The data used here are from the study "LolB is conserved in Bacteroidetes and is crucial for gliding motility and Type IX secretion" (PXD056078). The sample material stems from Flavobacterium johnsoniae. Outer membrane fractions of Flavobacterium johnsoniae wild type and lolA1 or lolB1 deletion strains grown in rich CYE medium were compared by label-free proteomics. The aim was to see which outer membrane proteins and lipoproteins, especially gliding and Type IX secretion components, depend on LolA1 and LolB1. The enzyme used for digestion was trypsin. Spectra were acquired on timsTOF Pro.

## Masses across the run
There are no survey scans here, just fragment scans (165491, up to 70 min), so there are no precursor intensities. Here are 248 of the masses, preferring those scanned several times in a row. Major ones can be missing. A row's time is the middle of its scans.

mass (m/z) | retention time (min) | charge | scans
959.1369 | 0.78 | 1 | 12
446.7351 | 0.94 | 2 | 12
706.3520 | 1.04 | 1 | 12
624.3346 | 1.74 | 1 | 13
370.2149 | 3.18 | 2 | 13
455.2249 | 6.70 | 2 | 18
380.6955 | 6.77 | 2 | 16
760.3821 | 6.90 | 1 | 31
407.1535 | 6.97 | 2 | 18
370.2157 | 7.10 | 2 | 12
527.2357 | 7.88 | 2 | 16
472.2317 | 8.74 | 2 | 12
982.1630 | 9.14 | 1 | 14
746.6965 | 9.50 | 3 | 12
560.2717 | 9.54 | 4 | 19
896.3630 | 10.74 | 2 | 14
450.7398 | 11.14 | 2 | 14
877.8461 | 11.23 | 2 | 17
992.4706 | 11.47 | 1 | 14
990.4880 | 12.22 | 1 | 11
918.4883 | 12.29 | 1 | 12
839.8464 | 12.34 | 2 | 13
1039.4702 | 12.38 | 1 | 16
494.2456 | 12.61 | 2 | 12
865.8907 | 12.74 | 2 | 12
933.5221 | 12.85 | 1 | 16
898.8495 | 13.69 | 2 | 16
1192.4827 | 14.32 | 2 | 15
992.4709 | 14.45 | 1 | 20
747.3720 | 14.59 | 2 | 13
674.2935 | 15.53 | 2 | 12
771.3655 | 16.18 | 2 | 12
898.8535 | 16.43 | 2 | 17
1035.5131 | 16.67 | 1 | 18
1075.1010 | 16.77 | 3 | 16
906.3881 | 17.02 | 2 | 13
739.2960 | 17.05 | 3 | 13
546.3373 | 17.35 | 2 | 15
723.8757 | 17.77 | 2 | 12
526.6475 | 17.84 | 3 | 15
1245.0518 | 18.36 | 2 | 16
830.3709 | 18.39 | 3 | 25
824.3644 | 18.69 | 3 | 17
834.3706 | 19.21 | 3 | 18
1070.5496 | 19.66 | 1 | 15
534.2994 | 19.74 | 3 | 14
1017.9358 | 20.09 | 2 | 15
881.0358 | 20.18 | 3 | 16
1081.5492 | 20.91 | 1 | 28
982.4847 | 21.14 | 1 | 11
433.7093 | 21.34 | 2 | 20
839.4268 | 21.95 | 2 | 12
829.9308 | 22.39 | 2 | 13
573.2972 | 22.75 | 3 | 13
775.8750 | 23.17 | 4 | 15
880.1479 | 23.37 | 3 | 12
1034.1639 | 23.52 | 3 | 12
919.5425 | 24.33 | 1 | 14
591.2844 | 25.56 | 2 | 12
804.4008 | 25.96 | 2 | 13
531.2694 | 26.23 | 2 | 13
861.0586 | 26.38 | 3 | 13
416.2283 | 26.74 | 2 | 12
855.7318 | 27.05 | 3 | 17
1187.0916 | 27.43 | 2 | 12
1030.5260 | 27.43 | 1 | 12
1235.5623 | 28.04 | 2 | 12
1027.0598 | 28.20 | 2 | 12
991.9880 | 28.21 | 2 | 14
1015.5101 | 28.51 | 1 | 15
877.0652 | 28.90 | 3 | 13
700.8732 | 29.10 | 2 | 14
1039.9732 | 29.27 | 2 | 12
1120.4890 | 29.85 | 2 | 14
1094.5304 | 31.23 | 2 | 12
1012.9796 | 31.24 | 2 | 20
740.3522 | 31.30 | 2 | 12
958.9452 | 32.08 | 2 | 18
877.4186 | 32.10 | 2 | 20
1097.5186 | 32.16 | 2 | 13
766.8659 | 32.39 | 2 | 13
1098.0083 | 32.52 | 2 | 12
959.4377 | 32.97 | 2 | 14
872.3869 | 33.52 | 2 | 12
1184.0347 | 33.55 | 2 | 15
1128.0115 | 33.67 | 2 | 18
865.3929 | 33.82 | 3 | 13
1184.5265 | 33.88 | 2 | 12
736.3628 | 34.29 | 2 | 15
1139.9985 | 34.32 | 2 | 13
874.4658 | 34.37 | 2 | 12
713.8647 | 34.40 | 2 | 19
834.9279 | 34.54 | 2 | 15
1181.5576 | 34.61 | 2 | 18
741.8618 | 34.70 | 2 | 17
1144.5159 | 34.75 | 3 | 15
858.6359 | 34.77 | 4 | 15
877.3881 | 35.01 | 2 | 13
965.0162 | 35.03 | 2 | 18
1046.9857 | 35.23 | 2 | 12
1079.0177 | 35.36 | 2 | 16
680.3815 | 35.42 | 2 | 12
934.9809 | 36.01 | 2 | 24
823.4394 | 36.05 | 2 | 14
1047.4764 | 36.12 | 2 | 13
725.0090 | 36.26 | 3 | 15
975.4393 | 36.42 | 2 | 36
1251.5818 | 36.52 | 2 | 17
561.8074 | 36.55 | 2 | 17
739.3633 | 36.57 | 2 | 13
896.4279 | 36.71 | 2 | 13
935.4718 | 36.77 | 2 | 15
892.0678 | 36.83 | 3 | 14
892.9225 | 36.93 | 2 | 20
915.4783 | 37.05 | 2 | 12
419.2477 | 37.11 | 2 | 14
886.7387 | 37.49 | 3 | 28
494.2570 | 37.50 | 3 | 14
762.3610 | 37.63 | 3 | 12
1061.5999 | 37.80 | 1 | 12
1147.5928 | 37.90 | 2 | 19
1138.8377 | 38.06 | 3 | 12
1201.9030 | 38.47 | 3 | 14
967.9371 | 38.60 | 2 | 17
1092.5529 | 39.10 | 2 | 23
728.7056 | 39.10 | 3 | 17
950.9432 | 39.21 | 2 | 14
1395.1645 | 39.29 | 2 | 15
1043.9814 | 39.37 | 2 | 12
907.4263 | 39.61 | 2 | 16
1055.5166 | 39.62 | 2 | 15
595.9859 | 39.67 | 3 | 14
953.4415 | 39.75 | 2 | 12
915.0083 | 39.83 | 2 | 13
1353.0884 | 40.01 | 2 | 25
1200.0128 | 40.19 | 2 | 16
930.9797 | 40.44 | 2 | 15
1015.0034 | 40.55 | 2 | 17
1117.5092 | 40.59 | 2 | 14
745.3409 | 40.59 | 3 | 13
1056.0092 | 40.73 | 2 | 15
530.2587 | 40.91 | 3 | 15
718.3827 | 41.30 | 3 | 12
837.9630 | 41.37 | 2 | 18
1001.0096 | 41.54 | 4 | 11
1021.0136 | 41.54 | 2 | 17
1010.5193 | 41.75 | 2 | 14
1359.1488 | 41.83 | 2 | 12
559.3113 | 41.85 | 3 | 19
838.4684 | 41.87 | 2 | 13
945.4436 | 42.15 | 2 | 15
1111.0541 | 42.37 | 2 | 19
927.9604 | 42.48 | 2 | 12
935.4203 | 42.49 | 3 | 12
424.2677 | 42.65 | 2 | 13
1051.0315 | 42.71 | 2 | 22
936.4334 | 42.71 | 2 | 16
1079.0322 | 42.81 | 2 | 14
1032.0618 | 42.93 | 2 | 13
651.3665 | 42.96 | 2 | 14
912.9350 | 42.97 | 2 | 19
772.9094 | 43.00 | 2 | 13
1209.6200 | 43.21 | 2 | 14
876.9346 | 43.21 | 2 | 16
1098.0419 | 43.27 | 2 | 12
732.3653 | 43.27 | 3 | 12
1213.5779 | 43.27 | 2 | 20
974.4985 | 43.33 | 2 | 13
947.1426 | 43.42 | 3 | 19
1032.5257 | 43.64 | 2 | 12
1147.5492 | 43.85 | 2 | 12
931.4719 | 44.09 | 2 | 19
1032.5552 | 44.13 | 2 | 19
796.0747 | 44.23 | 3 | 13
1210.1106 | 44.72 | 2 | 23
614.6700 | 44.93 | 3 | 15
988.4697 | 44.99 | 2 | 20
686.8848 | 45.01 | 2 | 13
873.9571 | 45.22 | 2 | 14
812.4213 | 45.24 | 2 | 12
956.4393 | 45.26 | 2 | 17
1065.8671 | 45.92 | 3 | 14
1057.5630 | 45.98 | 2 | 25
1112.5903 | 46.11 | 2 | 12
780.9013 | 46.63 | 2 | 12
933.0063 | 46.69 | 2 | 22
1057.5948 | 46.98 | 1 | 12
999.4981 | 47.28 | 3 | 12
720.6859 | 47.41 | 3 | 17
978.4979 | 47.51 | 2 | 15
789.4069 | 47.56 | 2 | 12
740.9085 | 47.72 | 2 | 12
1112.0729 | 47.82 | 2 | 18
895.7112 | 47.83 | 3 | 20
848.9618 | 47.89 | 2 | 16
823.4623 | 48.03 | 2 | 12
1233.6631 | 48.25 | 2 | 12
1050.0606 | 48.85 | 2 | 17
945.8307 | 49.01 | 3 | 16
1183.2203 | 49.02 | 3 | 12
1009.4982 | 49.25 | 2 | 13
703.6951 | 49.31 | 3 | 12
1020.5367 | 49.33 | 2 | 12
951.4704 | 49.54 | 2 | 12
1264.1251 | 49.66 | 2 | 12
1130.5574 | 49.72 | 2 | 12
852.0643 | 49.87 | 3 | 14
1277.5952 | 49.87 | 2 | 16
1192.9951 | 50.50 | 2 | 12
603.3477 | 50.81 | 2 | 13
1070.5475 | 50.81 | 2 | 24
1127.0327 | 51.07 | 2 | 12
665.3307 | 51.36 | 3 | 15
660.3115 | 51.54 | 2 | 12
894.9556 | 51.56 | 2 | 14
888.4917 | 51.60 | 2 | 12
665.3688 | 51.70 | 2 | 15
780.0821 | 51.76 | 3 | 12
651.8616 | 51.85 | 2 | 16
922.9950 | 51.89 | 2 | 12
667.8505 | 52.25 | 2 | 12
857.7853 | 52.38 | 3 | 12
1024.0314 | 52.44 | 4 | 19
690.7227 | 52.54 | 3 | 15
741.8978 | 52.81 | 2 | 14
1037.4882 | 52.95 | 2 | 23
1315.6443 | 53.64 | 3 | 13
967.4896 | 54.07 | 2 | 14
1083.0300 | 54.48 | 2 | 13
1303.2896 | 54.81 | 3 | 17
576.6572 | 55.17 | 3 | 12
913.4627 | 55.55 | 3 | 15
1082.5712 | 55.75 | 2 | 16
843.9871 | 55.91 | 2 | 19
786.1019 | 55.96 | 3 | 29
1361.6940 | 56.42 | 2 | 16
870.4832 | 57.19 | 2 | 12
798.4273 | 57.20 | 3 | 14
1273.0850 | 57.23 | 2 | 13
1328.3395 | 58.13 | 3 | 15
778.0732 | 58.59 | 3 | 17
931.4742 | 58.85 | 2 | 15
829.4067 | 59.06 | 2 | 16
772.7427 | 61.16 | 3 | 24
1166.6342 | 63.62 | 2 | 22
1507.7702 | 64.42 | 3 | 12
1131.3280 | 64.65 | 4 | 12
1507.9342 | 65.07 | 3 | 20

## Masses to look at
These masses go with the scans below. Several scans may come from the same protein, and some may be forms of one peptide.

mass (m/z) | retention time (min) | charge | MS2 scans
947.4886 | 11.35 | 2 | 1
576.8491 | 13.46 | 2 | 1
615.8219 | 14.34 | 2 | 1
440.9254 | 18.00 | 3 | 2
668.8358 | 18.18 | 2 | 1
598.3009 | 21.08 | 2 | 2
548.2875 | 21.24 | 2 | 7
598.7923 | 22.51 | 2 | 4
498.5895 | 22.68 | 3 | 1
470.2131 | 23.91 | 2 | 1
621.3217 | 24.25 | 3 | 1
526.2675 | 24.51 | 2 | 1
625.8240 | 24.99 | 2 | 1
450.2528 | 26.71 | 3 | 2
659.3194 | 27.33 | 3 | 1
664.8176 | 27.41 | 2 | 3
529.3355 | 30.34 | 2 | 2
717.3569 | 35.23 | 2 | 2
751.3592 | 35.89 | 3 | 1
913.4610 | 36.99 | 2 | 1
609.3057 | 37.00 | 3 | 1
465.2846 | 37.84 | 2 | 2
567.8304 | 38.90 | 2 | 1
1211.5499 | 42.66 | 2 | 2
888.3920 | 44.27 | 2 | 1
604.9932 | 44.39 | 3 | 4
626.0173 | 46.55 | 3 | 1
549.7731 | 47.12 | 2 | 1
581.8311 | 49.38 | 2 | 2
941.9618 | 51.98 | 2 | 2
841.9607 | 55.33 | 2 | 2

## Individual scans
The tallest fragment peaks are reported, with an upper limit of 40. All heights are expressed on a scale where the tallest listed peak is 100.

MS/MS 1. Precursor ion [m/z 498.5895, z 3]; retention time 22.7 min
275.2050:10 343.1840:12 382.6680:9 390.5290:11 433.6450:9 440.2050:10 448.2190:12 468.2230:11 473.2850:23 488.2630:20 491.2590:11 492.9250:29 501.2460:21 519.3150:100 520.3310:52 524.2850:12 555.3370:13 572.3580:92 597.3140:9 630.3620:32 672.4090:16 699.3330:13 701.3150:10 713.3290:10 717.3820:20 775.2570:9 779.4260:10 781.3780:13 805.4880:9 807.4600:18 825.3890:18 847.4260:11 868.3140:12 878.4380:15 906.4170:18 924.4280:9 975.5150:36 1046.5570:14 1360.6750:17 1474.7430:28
Potential peptides:
1) DKGFAPTEEPFKK, 90%
Marked peaks: 275.21 y2; 448.22 b4; 488.26 y8(2+); 492.93 prec-17(3+); 501.25 b5-18; 597.31 y10(2+); 630.36 y5-18; 701.32 int PTEEPF; 975.52 y8; 1046.56 y9

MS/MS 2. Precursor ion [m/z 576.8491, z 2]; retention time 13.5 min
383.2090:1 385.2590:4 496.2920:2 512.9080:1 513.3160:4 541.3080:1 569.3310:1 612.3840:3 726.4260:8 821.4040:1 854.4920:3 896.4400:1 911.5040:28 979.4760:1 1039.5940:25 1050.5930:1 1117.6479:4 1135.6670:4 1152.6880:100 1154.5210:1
Potential peptides:
1) IKGQNVQPIR, 99%
Marked peaks: 385.26 y3; 496.29 y4-17; 513.32 y4; 541.31 b5; 612.38 y5; 726.43 y6; 854.49 y7; 911.50 y8; 1039.59 y9; 1152.69 prec

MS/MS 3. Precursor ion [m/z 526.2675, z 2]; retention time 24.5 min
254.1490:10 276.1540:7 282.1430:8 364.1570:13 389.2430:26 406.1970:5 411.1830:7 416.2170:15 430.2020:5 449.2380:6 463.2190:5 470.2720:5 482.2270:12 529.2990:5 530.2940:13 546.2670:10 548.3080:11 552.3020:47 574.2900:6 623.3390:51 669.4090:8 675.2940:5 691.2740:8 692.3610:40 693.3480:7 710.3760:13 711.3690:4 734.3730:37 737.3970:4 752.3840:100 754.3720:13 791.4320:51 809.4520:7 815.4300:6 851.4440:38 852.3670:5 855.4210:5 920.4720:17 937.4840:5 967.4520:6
Potential peptides:
1) EAVEAYIEK, 99%
Marked peaks: 276.15 y2; 282.14 b3-18; 389.24 y3; 406.20 int YIE; 411.18 b4-18; 463.22 int VEAY; 482.23 b5-18; 552.30 y4; 623.34 y5; 734.37 y6-18; 752.38 y6; 851.44 y7

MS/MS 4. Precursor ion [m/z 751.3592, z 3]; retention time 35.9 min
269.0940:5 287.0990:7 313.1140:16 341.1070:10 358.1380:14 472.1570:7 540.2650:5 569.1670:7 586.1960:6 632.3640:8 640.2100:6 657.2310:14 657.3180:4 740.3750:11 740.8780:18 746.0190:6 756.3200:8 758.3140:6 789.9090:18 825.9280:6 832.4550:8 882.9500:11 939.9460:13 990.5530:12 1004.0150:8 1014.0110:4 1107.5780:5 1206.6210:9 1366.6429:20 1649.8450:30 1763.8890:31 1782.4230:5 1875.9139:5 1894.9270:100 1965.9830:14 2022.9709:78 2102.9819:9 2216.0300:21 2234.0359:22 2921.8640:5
Potential peptides:
1) DNGAMNAVIC[Carbamidomethyl]TDGTSIEDLKK, 98%
Marked peaks: 287.10 b3; 341.11 b4-17; 358.14 b4; 472.16 b5-17; 586.20 b6-17; 632.36 y5; 657.23 b7-17; 740.38 y13(2+); 740.88 y13(2+) M+1; 789.91 y14(2+); 990.55 y9; 1206.62 y11; 1366.64 y12; 1649.85 y15; 1763.89 y16; 1894.93 y17; 1965.98 y18; 2022.97 y19

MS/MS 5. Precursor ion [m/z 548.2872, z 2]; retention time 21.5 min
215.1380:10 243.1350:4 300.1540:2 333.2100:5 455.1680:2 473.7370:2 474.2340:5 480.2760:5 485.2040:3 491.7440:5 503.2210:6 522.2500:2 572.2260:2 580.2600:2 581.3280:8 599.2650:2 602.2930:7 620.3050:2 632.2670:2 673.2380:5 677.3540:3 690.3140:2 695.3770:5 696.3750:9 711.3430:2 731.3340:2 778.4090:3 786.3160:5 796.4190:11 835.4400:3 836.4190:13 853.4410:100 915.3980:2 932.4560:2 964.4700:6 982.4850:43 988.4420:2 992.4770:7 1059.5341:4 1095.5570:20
Potential peptides:
1) LEGTNTFVSK, 99%
Marked peaks: 215.14 a2; 243.14 b2; 300.15 b3; 333.21 y3; 480.28 y4; 491.74 y9(2+); 581.33 y5; 599.27 b6-17; 677.35 y6-18; 695.38 y6; 778.41 y7-18; 796.42 y7; 835.44 y8-18; 836.42 y8-17; 853.44 y8; 964.47 y9-18; 982.49 y9

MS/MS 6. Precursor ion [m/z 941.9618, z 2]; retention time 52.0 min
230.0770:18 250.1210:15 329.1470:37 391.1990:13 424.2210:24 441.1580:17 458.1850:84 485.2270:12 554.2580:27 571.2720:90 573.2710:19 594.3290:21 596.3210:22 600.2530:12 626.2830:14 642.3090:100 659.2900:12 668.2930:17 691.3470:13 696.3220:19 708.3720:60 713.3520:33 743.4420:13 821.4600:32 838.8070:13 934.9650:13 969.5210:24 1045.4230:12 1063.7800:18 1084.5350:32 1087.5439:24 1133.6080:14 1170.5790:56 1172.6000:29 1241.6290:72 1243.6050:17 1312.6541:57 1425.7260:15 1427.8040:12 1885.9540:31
Potential peptides:
1) DNVEIAASDFLNGLNYK, 99%
Marked peaks: 230.08 b2; 329.15 b3; 391.20 int LNY; 424.22 y3; 441.16 b4-17; 458.19 b4; 571.27 b5; 594.33 y5; 642.31 b6; 691.35 y6-17; 696.32 b7-17; 708.37 y6; 713.35 b7; 821.46 y7; 1170.58 y10; 1241.63 y11; 1312.65 y12; 1425.73 y13

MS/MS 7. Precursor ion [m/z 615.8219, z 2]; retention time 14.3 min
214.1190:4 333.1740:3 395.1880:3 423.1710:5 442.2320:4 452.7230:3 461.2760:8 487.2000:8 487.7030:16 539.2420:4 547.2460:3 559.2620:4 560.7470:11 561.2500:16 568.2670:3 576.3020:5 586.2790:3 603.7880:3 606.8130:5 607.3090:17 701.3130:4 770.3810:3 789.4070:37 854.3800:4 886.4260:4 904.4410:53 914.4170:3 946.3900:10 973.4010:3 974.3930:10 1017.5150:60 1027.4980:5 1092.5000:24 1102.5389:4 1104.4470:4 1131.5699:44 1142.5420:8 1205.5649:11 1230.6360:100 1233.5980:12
Potential peptides:
1) VNIDGGVDKEGK, 99%
Marked peaks: 214.12 b2; 333.17 y3; 442.23 b4; 452.72 y9(2+); 461.28 y4; 539.24 b6-17; 559.26 y5-17; 576.30 y5; 606.81 prec-18(2+); 607.31 prec-17(2+); 770.38 b8; 789.41 y8; 886.43 y9-18; 904.44 y9; 1017.52 y10; 1027.50 b10; 1131.57 y11; 1230.64 prec

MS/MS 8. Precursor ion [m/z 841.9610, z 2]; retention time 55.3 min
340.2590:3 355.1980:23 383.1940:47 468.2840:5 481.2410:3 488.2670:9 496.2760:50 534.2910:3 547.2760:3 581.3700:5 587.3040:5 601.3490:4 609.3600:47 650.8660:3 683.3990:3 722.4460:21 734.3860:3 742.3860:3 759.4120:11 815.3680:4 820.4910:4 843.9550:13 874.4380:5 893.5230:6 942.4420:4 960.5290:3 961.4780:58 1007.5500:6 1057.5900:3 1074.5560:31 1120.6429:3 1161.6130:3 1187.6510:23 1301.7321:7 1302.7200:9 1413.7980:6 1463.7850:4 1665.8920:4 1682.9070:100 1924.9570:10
Potential peptides:
1) [Gln->pyro-Glu]-QSAILLLSDGTIFHGK, 99%
Marked peaks: 340.26 int ILL; 355.20 a4; 383.19 b4; 468.28 a5; 481.24 y9(2+); 488.27 y4; 496.28 b5; 581.37 a6; 601.35 y5; 609.36 b6; 650.87 y12(2+); 722.45 b7; 742.39 y7-17; 759.41 y7; 874.44 y8; 961.48 y9; 1074.56 y10; 1187.65 y11; 1413.80 y13; 1682.91 prec

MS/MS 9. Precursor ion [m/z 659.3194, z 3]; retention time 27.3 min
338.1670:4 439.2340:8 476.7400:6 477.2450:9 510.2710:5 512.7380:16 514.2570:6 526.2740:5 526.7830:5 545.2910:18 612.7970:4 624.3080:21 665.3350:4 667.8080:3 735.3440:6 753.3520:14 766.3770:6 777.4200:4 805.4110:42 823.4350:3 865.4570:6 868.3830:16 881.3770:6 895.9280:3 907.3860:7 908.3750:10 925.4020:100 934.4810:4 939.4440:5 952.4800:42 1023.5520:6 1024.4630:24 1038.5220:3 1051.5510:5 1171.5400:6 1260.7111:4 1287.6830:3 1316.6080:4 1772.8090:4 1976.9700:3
Potential peptides:
1) VSTKEPYFVGDENATYR, 99%
Marked peaks: 439.23 y3; 476.74 b8(2+); 510.27 y4; 512.74 y9(2+); 526.27 b9(2+); 545.29 b5; 624.31 y5; 667.81 y11(2+); 735.34 y6-18; 753.35 y6; 777.42 a7; 805.41 b7; 868.38 y7; 907.39 y8-18; 908.38 y8-17; 925.40 y8; 934.48 b8-18; 952.48 b8; 1023.55 a9; 1024.46 y9; 1051.55 b9; 1171.54 y10; 1316.61 y11-18; 1772.81 y15-17

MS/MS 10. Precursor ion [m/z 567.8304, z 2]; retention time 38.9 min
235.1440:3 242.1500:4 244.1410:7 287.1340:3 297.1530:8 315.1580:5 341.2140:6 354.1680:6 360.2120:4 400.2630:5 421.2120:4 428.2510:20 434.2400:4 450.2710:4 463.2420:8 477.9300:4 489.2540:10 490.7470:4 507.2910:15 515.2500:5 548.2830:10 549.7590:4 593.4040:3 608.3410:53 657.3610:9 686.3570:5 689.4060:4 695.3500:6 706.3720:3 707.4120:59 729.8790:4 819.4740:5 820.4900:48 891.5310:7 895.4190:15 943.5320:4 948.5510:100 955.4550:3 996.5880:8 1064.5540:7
Potential peptides:
1) SVGALVTFNVK, 99%
Marked peaks: 242.15 int GAL; 297.15 b4-18; 428.25 b5; 507.29 y4; 608.34 y5; 689.41 y6-18; 707.41 y6; 820.49 y7; 891.53 y8; 948.55 y9

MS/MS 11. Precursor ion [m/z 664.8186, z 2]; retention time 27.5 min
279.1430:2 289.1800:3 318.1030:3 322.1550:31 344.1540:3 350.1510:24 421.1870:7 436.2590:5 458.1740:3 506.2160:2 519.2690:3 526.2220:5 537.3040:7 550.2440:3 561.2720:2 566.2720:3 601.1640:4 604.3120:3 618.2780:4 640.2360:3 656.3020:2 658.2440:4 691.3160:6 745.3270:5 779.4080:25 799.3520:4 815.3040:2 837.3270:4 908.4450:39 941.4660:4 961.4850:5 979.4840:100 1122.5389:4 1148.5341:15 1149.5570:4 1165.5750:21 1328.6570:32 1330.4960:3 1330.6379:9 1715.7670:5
Potential peptides:
1) YWAENQTFAAK, 99%
Marked peaks: 322.16 a2; 350.15 b2; 421.19 b3; 436.26 y4; 537.30 y5; 656.30 prec-17(2+); 779.41 y7; 908.45 y8; 961.49 y9-18; 979.48 y9; 1148.53 y10-17; 1165.58 y10

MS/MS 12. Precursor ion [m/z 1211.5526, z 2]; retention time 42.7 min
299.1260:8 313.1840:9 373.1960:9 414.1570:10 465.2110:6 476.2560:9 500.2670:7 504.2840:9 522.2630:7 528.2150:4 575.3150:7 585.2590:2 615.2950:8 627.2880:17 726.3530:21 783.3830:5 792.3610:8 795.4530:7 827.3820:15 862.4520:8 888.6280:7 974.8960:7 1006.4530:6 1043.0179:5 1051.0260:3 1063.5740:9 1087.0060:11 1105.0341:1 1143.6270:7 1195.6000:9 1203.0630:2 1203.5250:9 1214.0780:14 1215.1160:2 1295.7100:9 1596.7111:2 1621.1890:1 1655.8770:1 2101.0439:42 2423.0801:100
Potential peptides:
1) SYYNVVTPDDIC[Carbamidomethyl]AEYGADTLR, 90%
Marked peaks: 504.28 y4; 528.22 b4; 575.32 y5; 627.29 b5; 726.35 b6; 827.38 b7; 1203.06 prec-17(2+)

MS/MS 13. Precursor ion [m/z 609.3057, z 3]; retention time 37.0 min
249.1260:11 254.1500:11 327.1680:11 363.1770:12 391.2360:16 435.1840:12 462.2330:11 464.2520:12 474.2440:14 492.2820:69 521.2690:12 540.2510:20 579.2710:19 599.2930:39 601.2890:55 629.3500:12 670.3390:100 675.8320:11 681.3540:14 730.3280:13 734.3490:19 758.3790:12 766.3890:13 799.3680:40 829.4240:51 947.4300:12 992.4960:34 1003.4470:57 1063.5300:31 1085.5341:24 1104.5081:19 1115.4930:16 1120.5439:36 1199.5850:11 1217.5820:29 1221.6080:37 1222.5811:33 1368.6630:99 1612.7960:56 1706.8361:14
Potential peptides:
1) TISGVFTGAYAEHPFTK, 99%
Marked peaks: 492.28 y4; 629.35 y5; 675.83 y12-18(2+); 758.38 y6; 829.42 y7; 992.50 y8; 1063.53 y9; 1120.54 y10; 1221.61 y11; 1368.66 y12; 1706.84 y16-18

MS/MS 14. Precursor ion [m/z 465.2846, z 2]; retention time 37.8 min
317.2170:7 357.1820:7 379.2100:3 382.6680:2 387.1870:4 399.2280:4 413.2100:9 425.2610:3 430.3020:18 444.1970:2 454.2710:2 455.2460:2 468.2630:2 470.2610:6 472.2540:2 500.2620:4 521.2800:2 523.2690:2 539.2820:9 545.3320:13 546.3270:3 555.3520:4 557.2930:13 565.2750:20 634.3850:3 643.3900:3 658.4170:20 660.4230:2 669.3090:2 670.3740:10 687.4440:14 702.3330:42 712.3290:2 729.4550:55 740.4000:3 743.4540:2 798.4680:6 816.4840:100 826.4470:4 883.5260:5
Potential peptides:
1) ISALDLGIK, 99%
Marked peaks: 317.22 y3; 387.19 int SALD; 430.30 y4; 500.26 b5; 545.33 y5; 658.42 y6; 670.37 b7; 729.46 y7; 798.47 y8-18; 816.48 y8

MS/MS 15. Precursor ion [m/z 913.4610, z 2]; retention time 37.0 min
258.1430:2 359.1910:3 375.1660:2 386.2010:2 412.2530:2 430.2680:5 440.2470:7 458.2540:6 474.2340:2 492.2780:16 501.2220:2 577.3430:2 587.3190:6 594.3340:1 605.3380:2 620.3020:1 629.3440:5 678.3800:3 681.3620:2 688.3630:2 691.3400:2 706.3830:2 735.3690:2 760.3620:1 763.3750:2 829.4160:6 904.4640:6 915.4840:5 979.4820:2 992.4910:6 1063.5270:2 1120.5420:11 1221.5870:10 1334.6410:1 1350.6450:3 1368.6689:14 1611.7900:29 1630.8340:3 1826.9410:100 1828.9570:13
The same neutral mass as scan 13, at another charge and at about the same time. The peaks in common include that scan's y4, y5, y7, y8, y9, y10, y11 and y12.
Potential peptides:
1) TISGVFTGAYAEHPFTK, 99%
Marked peaks: 359.19 b4; 430.27 a5; 440.25 b5-18; 458.25 b5; 492.28 y4; 587.32 b6-18; 605.34 b6; 629.34 y5; 678.38 a7; 688.36 b7-18; 706.38 b7; 829.42 y7; 904.46 prec-18(2+); 979.48 b10-18; 992.49 y8; 1063.53 y9; 1120.54 y10; 1221.59 y11; 1334.64 b13; 1350.65 y12-18; 1368.67 y12; 1611.79 y15

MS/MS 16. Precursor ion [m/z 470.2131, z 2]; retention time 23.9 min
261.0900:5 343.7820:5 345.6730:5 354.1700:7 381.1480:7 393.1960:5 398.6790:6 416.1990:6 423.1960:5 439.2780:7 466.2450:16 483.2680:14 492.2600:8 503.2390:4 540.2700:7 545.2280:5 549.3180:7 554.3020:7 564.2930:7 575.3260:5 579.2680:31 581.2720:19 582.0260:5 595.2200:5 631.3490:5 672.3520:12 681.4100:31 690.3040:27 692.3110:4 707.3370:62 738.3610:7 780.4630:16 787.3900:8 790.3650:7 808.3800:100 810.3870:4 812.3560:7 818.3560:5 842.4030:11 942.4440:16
Potential peptides:
1) MTQWSMR, 99%
Marked peaks: 354.17 y5(2+); 393.20 y3; 579.27 y4; 690.30 y5-17; 707.34 y5; 790.37 y6-18; 808.38 y6

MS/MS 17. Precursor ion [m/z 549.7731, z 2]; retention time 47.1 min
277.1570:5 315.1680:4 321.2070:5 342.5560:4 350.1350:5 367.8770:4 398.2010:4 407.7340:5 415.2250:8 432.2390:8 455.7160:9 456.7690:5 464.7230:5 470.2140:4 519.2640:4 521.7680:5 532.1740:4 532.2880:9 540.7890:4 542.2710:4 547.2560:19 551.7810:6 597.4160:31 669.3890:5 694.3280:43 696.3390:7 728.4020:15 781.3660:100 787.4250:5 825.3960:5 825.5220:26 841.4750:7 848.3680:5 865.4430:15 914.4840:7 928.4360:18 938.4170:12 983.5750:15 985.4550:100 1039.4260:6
Potential peptides:
1) IGFSFDWAR, 99%
Marked peaks: 350.14 int SFD; 432.24 y3; 455.72 y7-18(2+); 464.72 y7(2+); 547.26 y4; 694.33 y5; 781.37 y6; 928.44 y7; 985.46 y8

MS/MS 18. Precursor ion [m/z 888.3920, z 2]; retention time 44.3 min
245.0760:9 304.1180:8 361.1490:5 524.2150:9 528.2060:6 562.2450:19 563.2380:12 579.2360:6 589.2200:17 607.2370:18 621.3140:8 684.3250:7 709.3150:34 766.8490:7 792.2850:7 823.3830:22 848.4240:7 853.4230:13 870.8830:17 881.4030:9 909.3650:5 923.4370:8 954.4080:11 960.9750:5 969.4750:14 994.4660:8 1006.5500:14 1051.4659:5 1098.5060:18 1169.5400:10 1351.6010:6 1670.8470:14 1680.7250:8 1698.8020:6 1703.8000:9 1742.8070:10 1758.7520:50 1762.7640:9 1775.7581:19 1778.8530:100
Potential peptides:
1) EDFNTAEFIFDENGK, 90%
Marked peaks: 245.08 b2; 562.25 y5; 579.24 a5; 589.22 b5-18; 607.24 b5; 709.32 y6; 969.48 y8; 1098.51 y9; 1169.54 y10

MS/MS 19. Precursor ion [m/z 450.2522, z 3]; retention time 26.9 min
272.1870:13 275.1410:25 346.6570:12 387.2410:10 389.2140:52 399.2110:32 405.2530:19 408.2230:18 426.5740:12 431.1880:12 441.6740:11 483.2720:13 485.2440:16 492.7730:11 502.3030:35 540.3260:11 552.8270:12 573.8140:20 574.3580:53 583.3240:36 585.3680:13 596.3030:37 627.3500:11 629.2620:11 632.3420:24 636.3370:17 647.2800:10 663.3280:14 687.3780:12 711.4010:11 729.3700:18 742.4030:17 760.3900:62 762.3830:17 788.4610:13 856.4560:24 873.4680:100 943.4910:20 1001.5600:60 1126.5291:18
Potential peptides:
1) AIYKLEEIGQGK, 90%
Marked peaks: 389.21 y4; 405.25 int IYK; 426.57 y11(3+); 492.77 y9-17(2+); 502.30 y5; 573.81 y10-18(2+); 760.39 y7; 856.46 y8-17; 873.47 y8; 1001.56 y9

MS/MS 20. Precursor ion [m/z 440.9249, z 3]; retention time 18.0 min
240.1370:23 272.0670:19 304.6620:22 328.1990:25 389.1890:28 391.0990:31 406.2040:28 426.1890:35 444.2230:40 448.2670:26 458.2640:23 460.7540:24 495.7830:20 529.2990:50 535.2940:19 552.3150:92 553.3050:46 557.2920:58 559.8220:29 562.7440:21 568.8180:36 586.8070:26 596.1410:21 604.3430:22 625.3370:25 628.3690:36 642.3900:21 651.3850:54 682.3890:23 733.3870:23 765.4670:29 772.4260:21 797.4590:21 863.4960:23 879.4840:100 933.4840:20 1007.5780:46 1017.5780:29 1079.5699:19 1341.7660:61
Potential peptides:
1) LAEKDLVNYKK, 99%
Marked peaks: 495.78 y8-17(2+); 529.30 a5; 535.29 y4-17; 552.32 y4; 557.29 b5; 559.82 y9-18(2+); 568.82 y9(2+); 604.34 y10(2+); 651.39 y5; 879.48 y7; 1007.58 y8

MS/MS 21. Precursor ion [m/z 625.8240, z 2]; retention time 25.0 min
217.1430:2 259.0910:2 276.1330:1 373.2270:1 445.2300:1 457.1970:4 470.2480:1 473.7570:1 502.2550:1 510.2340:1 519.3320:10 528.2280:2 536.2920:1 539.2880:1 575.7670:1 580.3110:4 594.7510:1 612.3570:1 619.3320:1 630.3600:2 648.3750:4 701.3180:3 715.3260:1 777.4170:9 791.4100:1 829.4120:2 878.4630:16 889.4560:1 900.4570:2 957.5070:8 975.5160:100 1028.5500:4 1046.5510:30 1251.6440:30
Potential peptides:
1) GFAPTEEPFKK, 99%
Marked peaks: 259.09 int EE; 276.13 b3; 373.23 int PFK; 457.20 int PTEE; 519.33 y4; 630.36 y5-18; 648.38 y5; 701.32 int PTEEPF; 777.42 y6; 878.46 y7; 957.51 y8-18; 975.52 y8; 1028.55 y9-18; 1046.55 y9

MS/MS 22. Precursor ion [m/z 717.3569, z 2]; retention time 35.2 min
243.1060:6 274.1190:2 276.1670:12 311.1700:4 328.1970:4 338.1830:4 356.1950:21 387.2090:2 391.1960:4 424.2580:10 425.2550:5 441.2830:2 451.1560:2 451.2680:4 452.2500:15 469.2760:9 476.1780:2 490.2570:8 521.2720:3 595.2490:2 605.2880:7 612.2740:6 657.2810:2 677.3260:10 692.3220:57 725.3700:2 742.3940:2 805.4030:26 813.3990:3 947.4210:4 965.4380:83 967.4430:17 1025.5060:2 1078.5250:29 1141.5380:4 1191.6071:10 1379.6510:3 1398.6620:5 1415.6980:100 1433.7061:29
Potential peptides:
1) QNLIC[Carbamidomethyl]ISDVDTR, 99%
Marked peaks: 243.11 b2; 276.17 y2; 328.20 a3; 338.18 b3-18; 356.20 b3; 387.21 int LIC[Carbamidomethyl]; 391.20 y3; 441.28 a4; 451.27 b4-18; 452.25 b4-17; 469.28 b4; 476.18 int C[Carbamidomethyl]ISD; 490.26 y4; 605.29 y5; 612.27 b5-17; 692.32 y6; 725.37 b6-17; 742.39 b6; 805.40 y7; 947.42 y8-18; 965.44 y8; 1025.51 b9-18; 1078.53 y9; 1141.54 b10-17; 1191.61 y10; 1433.71 prec

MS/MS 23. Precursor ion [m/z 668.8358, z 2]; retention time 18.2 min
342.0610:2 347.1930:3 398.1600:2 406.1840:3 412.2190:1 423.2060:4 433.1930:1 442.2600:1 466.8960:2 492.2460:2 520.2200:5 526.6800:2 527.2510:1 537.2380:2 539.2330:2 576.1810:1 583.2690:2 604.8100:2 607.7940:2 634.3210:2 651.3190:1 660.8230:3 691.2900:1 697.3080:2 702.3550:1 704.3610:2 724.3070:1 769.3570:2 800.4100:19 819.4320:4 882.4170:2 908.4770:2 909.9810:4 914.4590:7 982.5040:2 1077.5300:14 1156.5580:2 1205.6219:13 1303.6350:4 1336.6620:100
Potential peptides:
1) MKYNPNEIEAK, 99%
Marked peaks: 347.19 y3; 406.18 b3-17; 423.21 b3; 442.26 y4-18; 520.22 b4-17; 583.27 int PNEIE; 800.41 y7; 914.46 y8; 1077.53 y9; 1205.62 y10; 1336.66 prec

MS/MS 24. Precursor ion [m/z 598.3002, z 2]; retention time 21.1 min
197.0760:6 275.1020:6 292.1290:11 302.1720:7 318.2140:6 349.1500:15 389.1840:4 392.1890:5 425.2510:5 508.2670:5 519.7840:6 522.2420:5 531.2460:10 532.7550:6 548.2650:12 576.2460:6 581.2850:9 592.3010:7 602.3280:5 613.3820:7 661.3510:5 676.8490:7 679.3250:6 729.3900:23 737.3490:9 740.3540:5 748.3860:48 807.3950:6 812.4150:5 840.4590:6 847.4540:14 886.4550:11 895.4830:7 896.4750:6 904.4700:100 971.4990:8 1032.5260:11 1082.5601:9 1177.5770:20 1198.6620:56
Potential peptides:
1) YQGVSLTENGK, 99%
Marked peaks: 275.10 b2-17; 292.13 b2; 302.17 int SLT; 349.15 b3; 531.25 y5-17; 548.27 y5; 661.35 y6; 748.39 y7; 847.45 y8; 886.46 y9-18; 904.47 y9; 1032.53 y10

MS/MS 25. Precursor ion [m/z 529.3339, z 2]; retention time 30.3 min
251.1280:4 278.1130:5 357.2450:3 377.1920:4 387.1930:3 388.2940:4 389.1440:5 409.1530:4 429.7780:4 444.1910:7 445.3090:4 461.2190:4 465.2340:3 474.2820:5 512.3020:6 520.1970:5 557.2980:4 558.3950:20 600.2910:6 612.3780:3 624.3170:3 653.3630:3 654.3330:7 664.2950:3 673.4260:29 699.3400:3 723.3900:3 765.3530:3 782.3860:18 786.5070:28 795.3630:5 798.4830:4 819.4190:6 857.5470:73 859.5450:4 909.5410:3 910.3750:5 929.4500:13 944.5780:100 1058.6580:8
Against scan 14, this peptide measures about 128.10 Da heavier. Moved by the same mass: scan 14's y3 to 445.31 (y4 here), y4 to 558.40 (y5 here), y5 to 673.43 (y6 here), y6 to 786.51 (y7 here), y7 to 857.55 (y8 here).
Potential peptides:
1) ISALDLGIKK, 99%
Marked peaks: 388.29 y3; 445.31 y4; 558.40 y5; 673.43 y6; 786.51 y7; 857.55 y8; 944.58 y9

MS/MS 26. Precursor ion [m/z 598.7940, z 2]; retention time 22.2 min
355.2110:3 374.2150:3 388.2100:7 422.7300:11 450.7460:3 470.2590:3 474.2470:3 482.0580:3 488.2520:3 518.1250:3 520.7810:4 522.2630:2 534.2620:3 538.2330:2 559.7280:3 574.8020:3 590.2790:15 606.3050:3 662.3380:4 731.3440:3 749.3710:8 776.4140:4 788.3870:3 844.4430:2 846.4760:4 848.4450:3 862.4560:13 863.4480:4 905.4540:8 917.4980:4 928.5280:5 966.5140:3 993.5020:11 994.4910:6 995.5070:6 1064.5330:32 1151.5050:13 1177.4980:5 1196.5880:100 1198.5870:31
Potential peptides:
1) YQGVSLTEN[Deamidated]GK, 30%
Marked peaks: 590.28 prec-17(2+); 662.34 y6; 731.34 y7-18; 749.37 b7; 848.45 y8; 905.45 y9

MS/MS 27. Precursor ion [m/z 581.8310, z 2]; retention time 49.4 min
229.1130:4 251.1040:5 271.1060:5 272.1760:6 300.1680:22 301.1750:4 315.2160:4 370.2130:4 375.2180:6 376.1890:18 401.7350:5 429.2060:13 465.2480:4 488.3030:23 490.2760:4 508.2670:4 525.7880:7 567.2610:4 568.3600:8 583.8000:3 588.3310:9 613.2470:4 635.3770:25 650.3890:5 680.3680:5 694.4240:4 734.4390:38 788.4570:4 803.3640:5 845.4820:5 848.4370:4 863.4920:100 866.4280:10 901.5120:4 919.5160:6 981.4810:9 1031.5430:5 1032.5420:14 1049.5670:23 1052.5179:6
Potential peptides:
1) LWEVFLVEK, 99%
Marked peaks: 272.18 a2; 300.17 b2; 375.22 y3; 429.21 b3; 488.30 y4; 635.38 y5; 734.44 y6; 845.48 y7-18; 863.49 y7; 1031.54 y8-18; 1032.54 y8-17; 1049.57 y8

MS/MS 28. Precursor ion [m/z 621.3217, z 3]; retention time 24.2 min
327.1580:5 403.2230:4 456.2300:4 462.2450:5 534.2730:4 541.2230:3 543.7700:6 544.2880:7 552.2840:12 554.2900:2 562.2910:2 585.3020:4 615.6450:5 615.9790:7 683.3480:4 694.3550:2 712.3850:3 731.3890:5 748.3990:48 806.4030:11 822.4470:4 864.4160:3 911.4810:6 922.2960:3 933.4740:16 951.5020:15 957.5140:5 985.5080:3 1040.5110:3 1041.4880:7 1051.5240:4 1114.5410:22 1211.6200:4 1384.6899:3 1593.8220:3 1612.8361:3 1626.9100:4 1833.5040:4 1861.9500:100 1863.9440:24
Potential peptides:
1) HLVETNKEYPVSFNGK, 90%
Marked peaks: 456.23 y8(2+); 534.27 y5-18; 552.28 y5; 562.29 b5-18; 615.65 prec-17(3+); 615.98 prec-17(3+) M+1; 683.35 y12-18(2+); 694.36 b6; 748.40 y7; 806.40 y14(2+); 822.45 b7; 933.47 b8-18; 951.50 b8; 1040.51 y9; 1114.54 b9; 1211.62 b10; 1593.82 y14-18; 1861.95 prec

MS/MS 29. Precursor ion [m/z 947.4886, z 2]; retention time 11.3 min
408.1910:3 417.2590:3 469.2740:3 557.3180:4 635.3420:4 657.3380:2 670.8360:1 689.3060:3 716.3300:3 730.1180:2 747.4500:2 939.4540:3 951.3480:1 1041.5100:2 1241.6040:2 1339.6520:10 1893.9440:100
Potential peptides: unidentified

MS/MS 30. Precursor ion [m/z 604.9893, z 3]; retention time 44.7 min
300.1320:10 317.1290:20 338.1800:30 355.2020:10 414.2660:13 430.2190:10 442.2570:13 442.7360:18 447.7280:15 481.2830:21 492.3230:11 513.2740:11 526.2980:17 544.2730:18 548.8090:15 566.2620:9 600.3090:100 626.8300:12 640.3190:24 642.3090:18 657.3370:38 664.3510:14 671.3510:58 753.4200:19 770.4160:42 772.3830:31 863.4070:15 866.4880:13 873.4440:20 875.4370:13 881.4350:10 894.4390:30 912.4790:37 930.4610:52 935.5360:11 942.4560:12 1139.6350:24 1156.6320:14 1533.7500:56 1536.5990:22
Potential peptides:
1) LINQGMILGTTAYVYR, 90%
Marked peaks: 317.13 int QGM; 338.18 y2; 513.27 y9-18(2+); 526.30 b5; 600.31 y4; 640.32 b6-17; 657.34 b6; 664.35 y12-17(2+); 671.35 y5; 770.42 b7; 866.49 b8-17; 873.44 y7; 930.46 y8; 1156.63 y10

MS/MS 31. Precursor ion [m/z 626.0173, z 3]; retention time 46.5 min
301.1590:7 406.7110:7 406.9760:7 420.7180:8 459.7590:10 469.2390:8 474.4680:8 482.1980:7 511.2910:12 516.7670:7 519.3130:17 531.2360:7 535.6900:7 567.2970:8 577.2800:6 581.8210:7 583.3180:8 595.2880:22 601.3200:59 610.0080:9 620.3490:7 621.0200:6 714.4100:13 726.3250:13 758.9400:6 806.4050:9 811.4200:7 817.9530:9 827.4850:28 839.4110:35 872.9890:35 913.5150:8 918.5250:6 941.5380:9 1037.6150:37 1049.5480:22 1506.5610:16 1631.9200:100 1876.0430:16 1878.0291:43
Potential peptides:
1) MIDTQHLPIILPEVEK, 99%
Marked peaks: 301.16 y5(2+); 482.20 int DTQH; 516.77 b9-17(2+); 519.31 y9(2+); 581.82 b10(2+); 583.32 y5-18; 601.32 y5; 620.35 prec-17(3+); 714.41 y6; 726.33 b6; 758.94 y13(2+); 811.42 a7; 827.49 y7; 839.41 b7; 872.99 y15(2+); 1037.62 y9; 1049.55 b9; 1631.92 y14

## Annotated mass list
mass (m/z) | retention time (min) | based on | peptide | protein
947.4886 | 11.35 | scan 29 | unassigned | -
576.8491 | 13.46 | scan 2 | IKGQNVQPIR | leuS
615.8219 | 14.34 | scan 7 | VNIDGGVDKEGK | leuS
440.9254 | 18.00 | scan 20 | LAEKDLVNYKK | Transcriptional regulator MntR (A0A1M5RDN8)
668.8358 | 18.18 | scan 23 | MKYNPNEIEAK | leuS
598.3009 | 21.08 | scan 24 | YQGVSLTENGK | Transcriptional regulator MntR (A0A1M5RDN8)
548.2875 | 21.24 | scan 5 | LEGTNTFVSK | leuS
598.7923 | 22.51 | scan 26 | YQGVSLTEN[Deamidated]GK (only a guess) | Transcriptional regulator MntR (A0A1M5RDN8), if the peptide is right
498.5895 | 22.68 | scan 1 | DKGFAPTEEPFKK | leuS
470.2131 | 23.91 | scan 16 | MTQWSMR | leuS
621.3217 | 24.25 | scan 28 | HLVETNKEYPVSFNGK | leuS
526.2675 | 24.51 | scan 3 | EAVEAYIEK | leuS
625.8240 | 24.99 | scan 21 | GFAPTEEPFKK | leuS
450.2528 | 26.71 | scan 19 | AIYKLEEIGQGK | leuS
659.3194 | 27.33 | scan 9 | VSTKEPYFVGDENATYR | carA
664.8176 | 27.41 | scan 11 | YWAENQTFAAK | leuS
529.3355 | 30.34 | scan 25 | ISALDLGIKK | carA
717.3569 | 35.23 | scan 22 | QNLIC[Carbamidomethyl]ISDVDTR | carA
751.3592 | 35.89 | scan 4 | DNGAMNAVIC[Carbamidomethyl]TDGTSIEDLKK | carA
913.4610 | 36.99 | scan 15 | TISGVFTGAYAEHPFTK | leuS
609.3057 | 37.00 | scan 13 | TISGVFTGAYAEHPFTK | leuS
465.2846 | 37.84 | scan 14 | ISALDLGIK | carA
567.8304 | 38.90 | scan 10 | SVGALVTFNVK | leuS
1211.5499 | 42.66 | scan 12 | SYYNVVTPDDIC[Carbamidomethyl]AEYGADTLR | leuS
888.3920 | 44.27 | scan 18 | EDFNTAEFIFDENGK | leuS
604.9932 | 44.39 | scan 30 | LINQGMILGTTAYVYR | leuS
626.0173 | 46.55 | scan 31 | MIDTQHLPIILPEVEK | leuS
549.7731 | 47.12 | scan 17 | IGFSFDWAR | leuS
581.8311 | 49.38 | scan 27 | LWEVFLVEK | Transcriptional regulator MntR (A0A1M5RDN8)
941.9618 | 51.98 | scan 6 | DNVEIAASDFLNGLNYK | leuS
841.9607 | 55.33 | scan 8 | [Gln->pyro-Glu]-QSAILLLSDGTIFHGK | carA

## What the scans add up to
- Scans 1, 2, 3, 5, 6, 7, 10, 11, 12, 13, 15, 16, 17, 18, 19, 21, 23, 28, 30 and 31: 19 peptides of Leucine--tRNA ligase (leuS, A5FMG2). These scans cover residues 1-11, 15-25, 102-113, 125-133, 256-262, 294-304, 345-353, 368-384, 448-464, 470-481, 514-529, 634-672, 675-684, 706-720, 733-753 and 889-904 of its 954 residues.
- Scans 4, 8, 9, 14, 22 and 25: 6 peptides of Carbamoyl phosphate synthase small chain (carA, A0A1M5L6Y3). These scans cover residues 7-22, 109-120, 128-148 and 165-191 of its 372 residues.
- Scans 20, 24 and 27: 3 peptides of Transcriptional regulator MntR (SAMN05444388_108111, A0A1M5RDN8). These scans cover residues 46-67 and 79-87 of its 217 residues. Scan 26 may belong here too.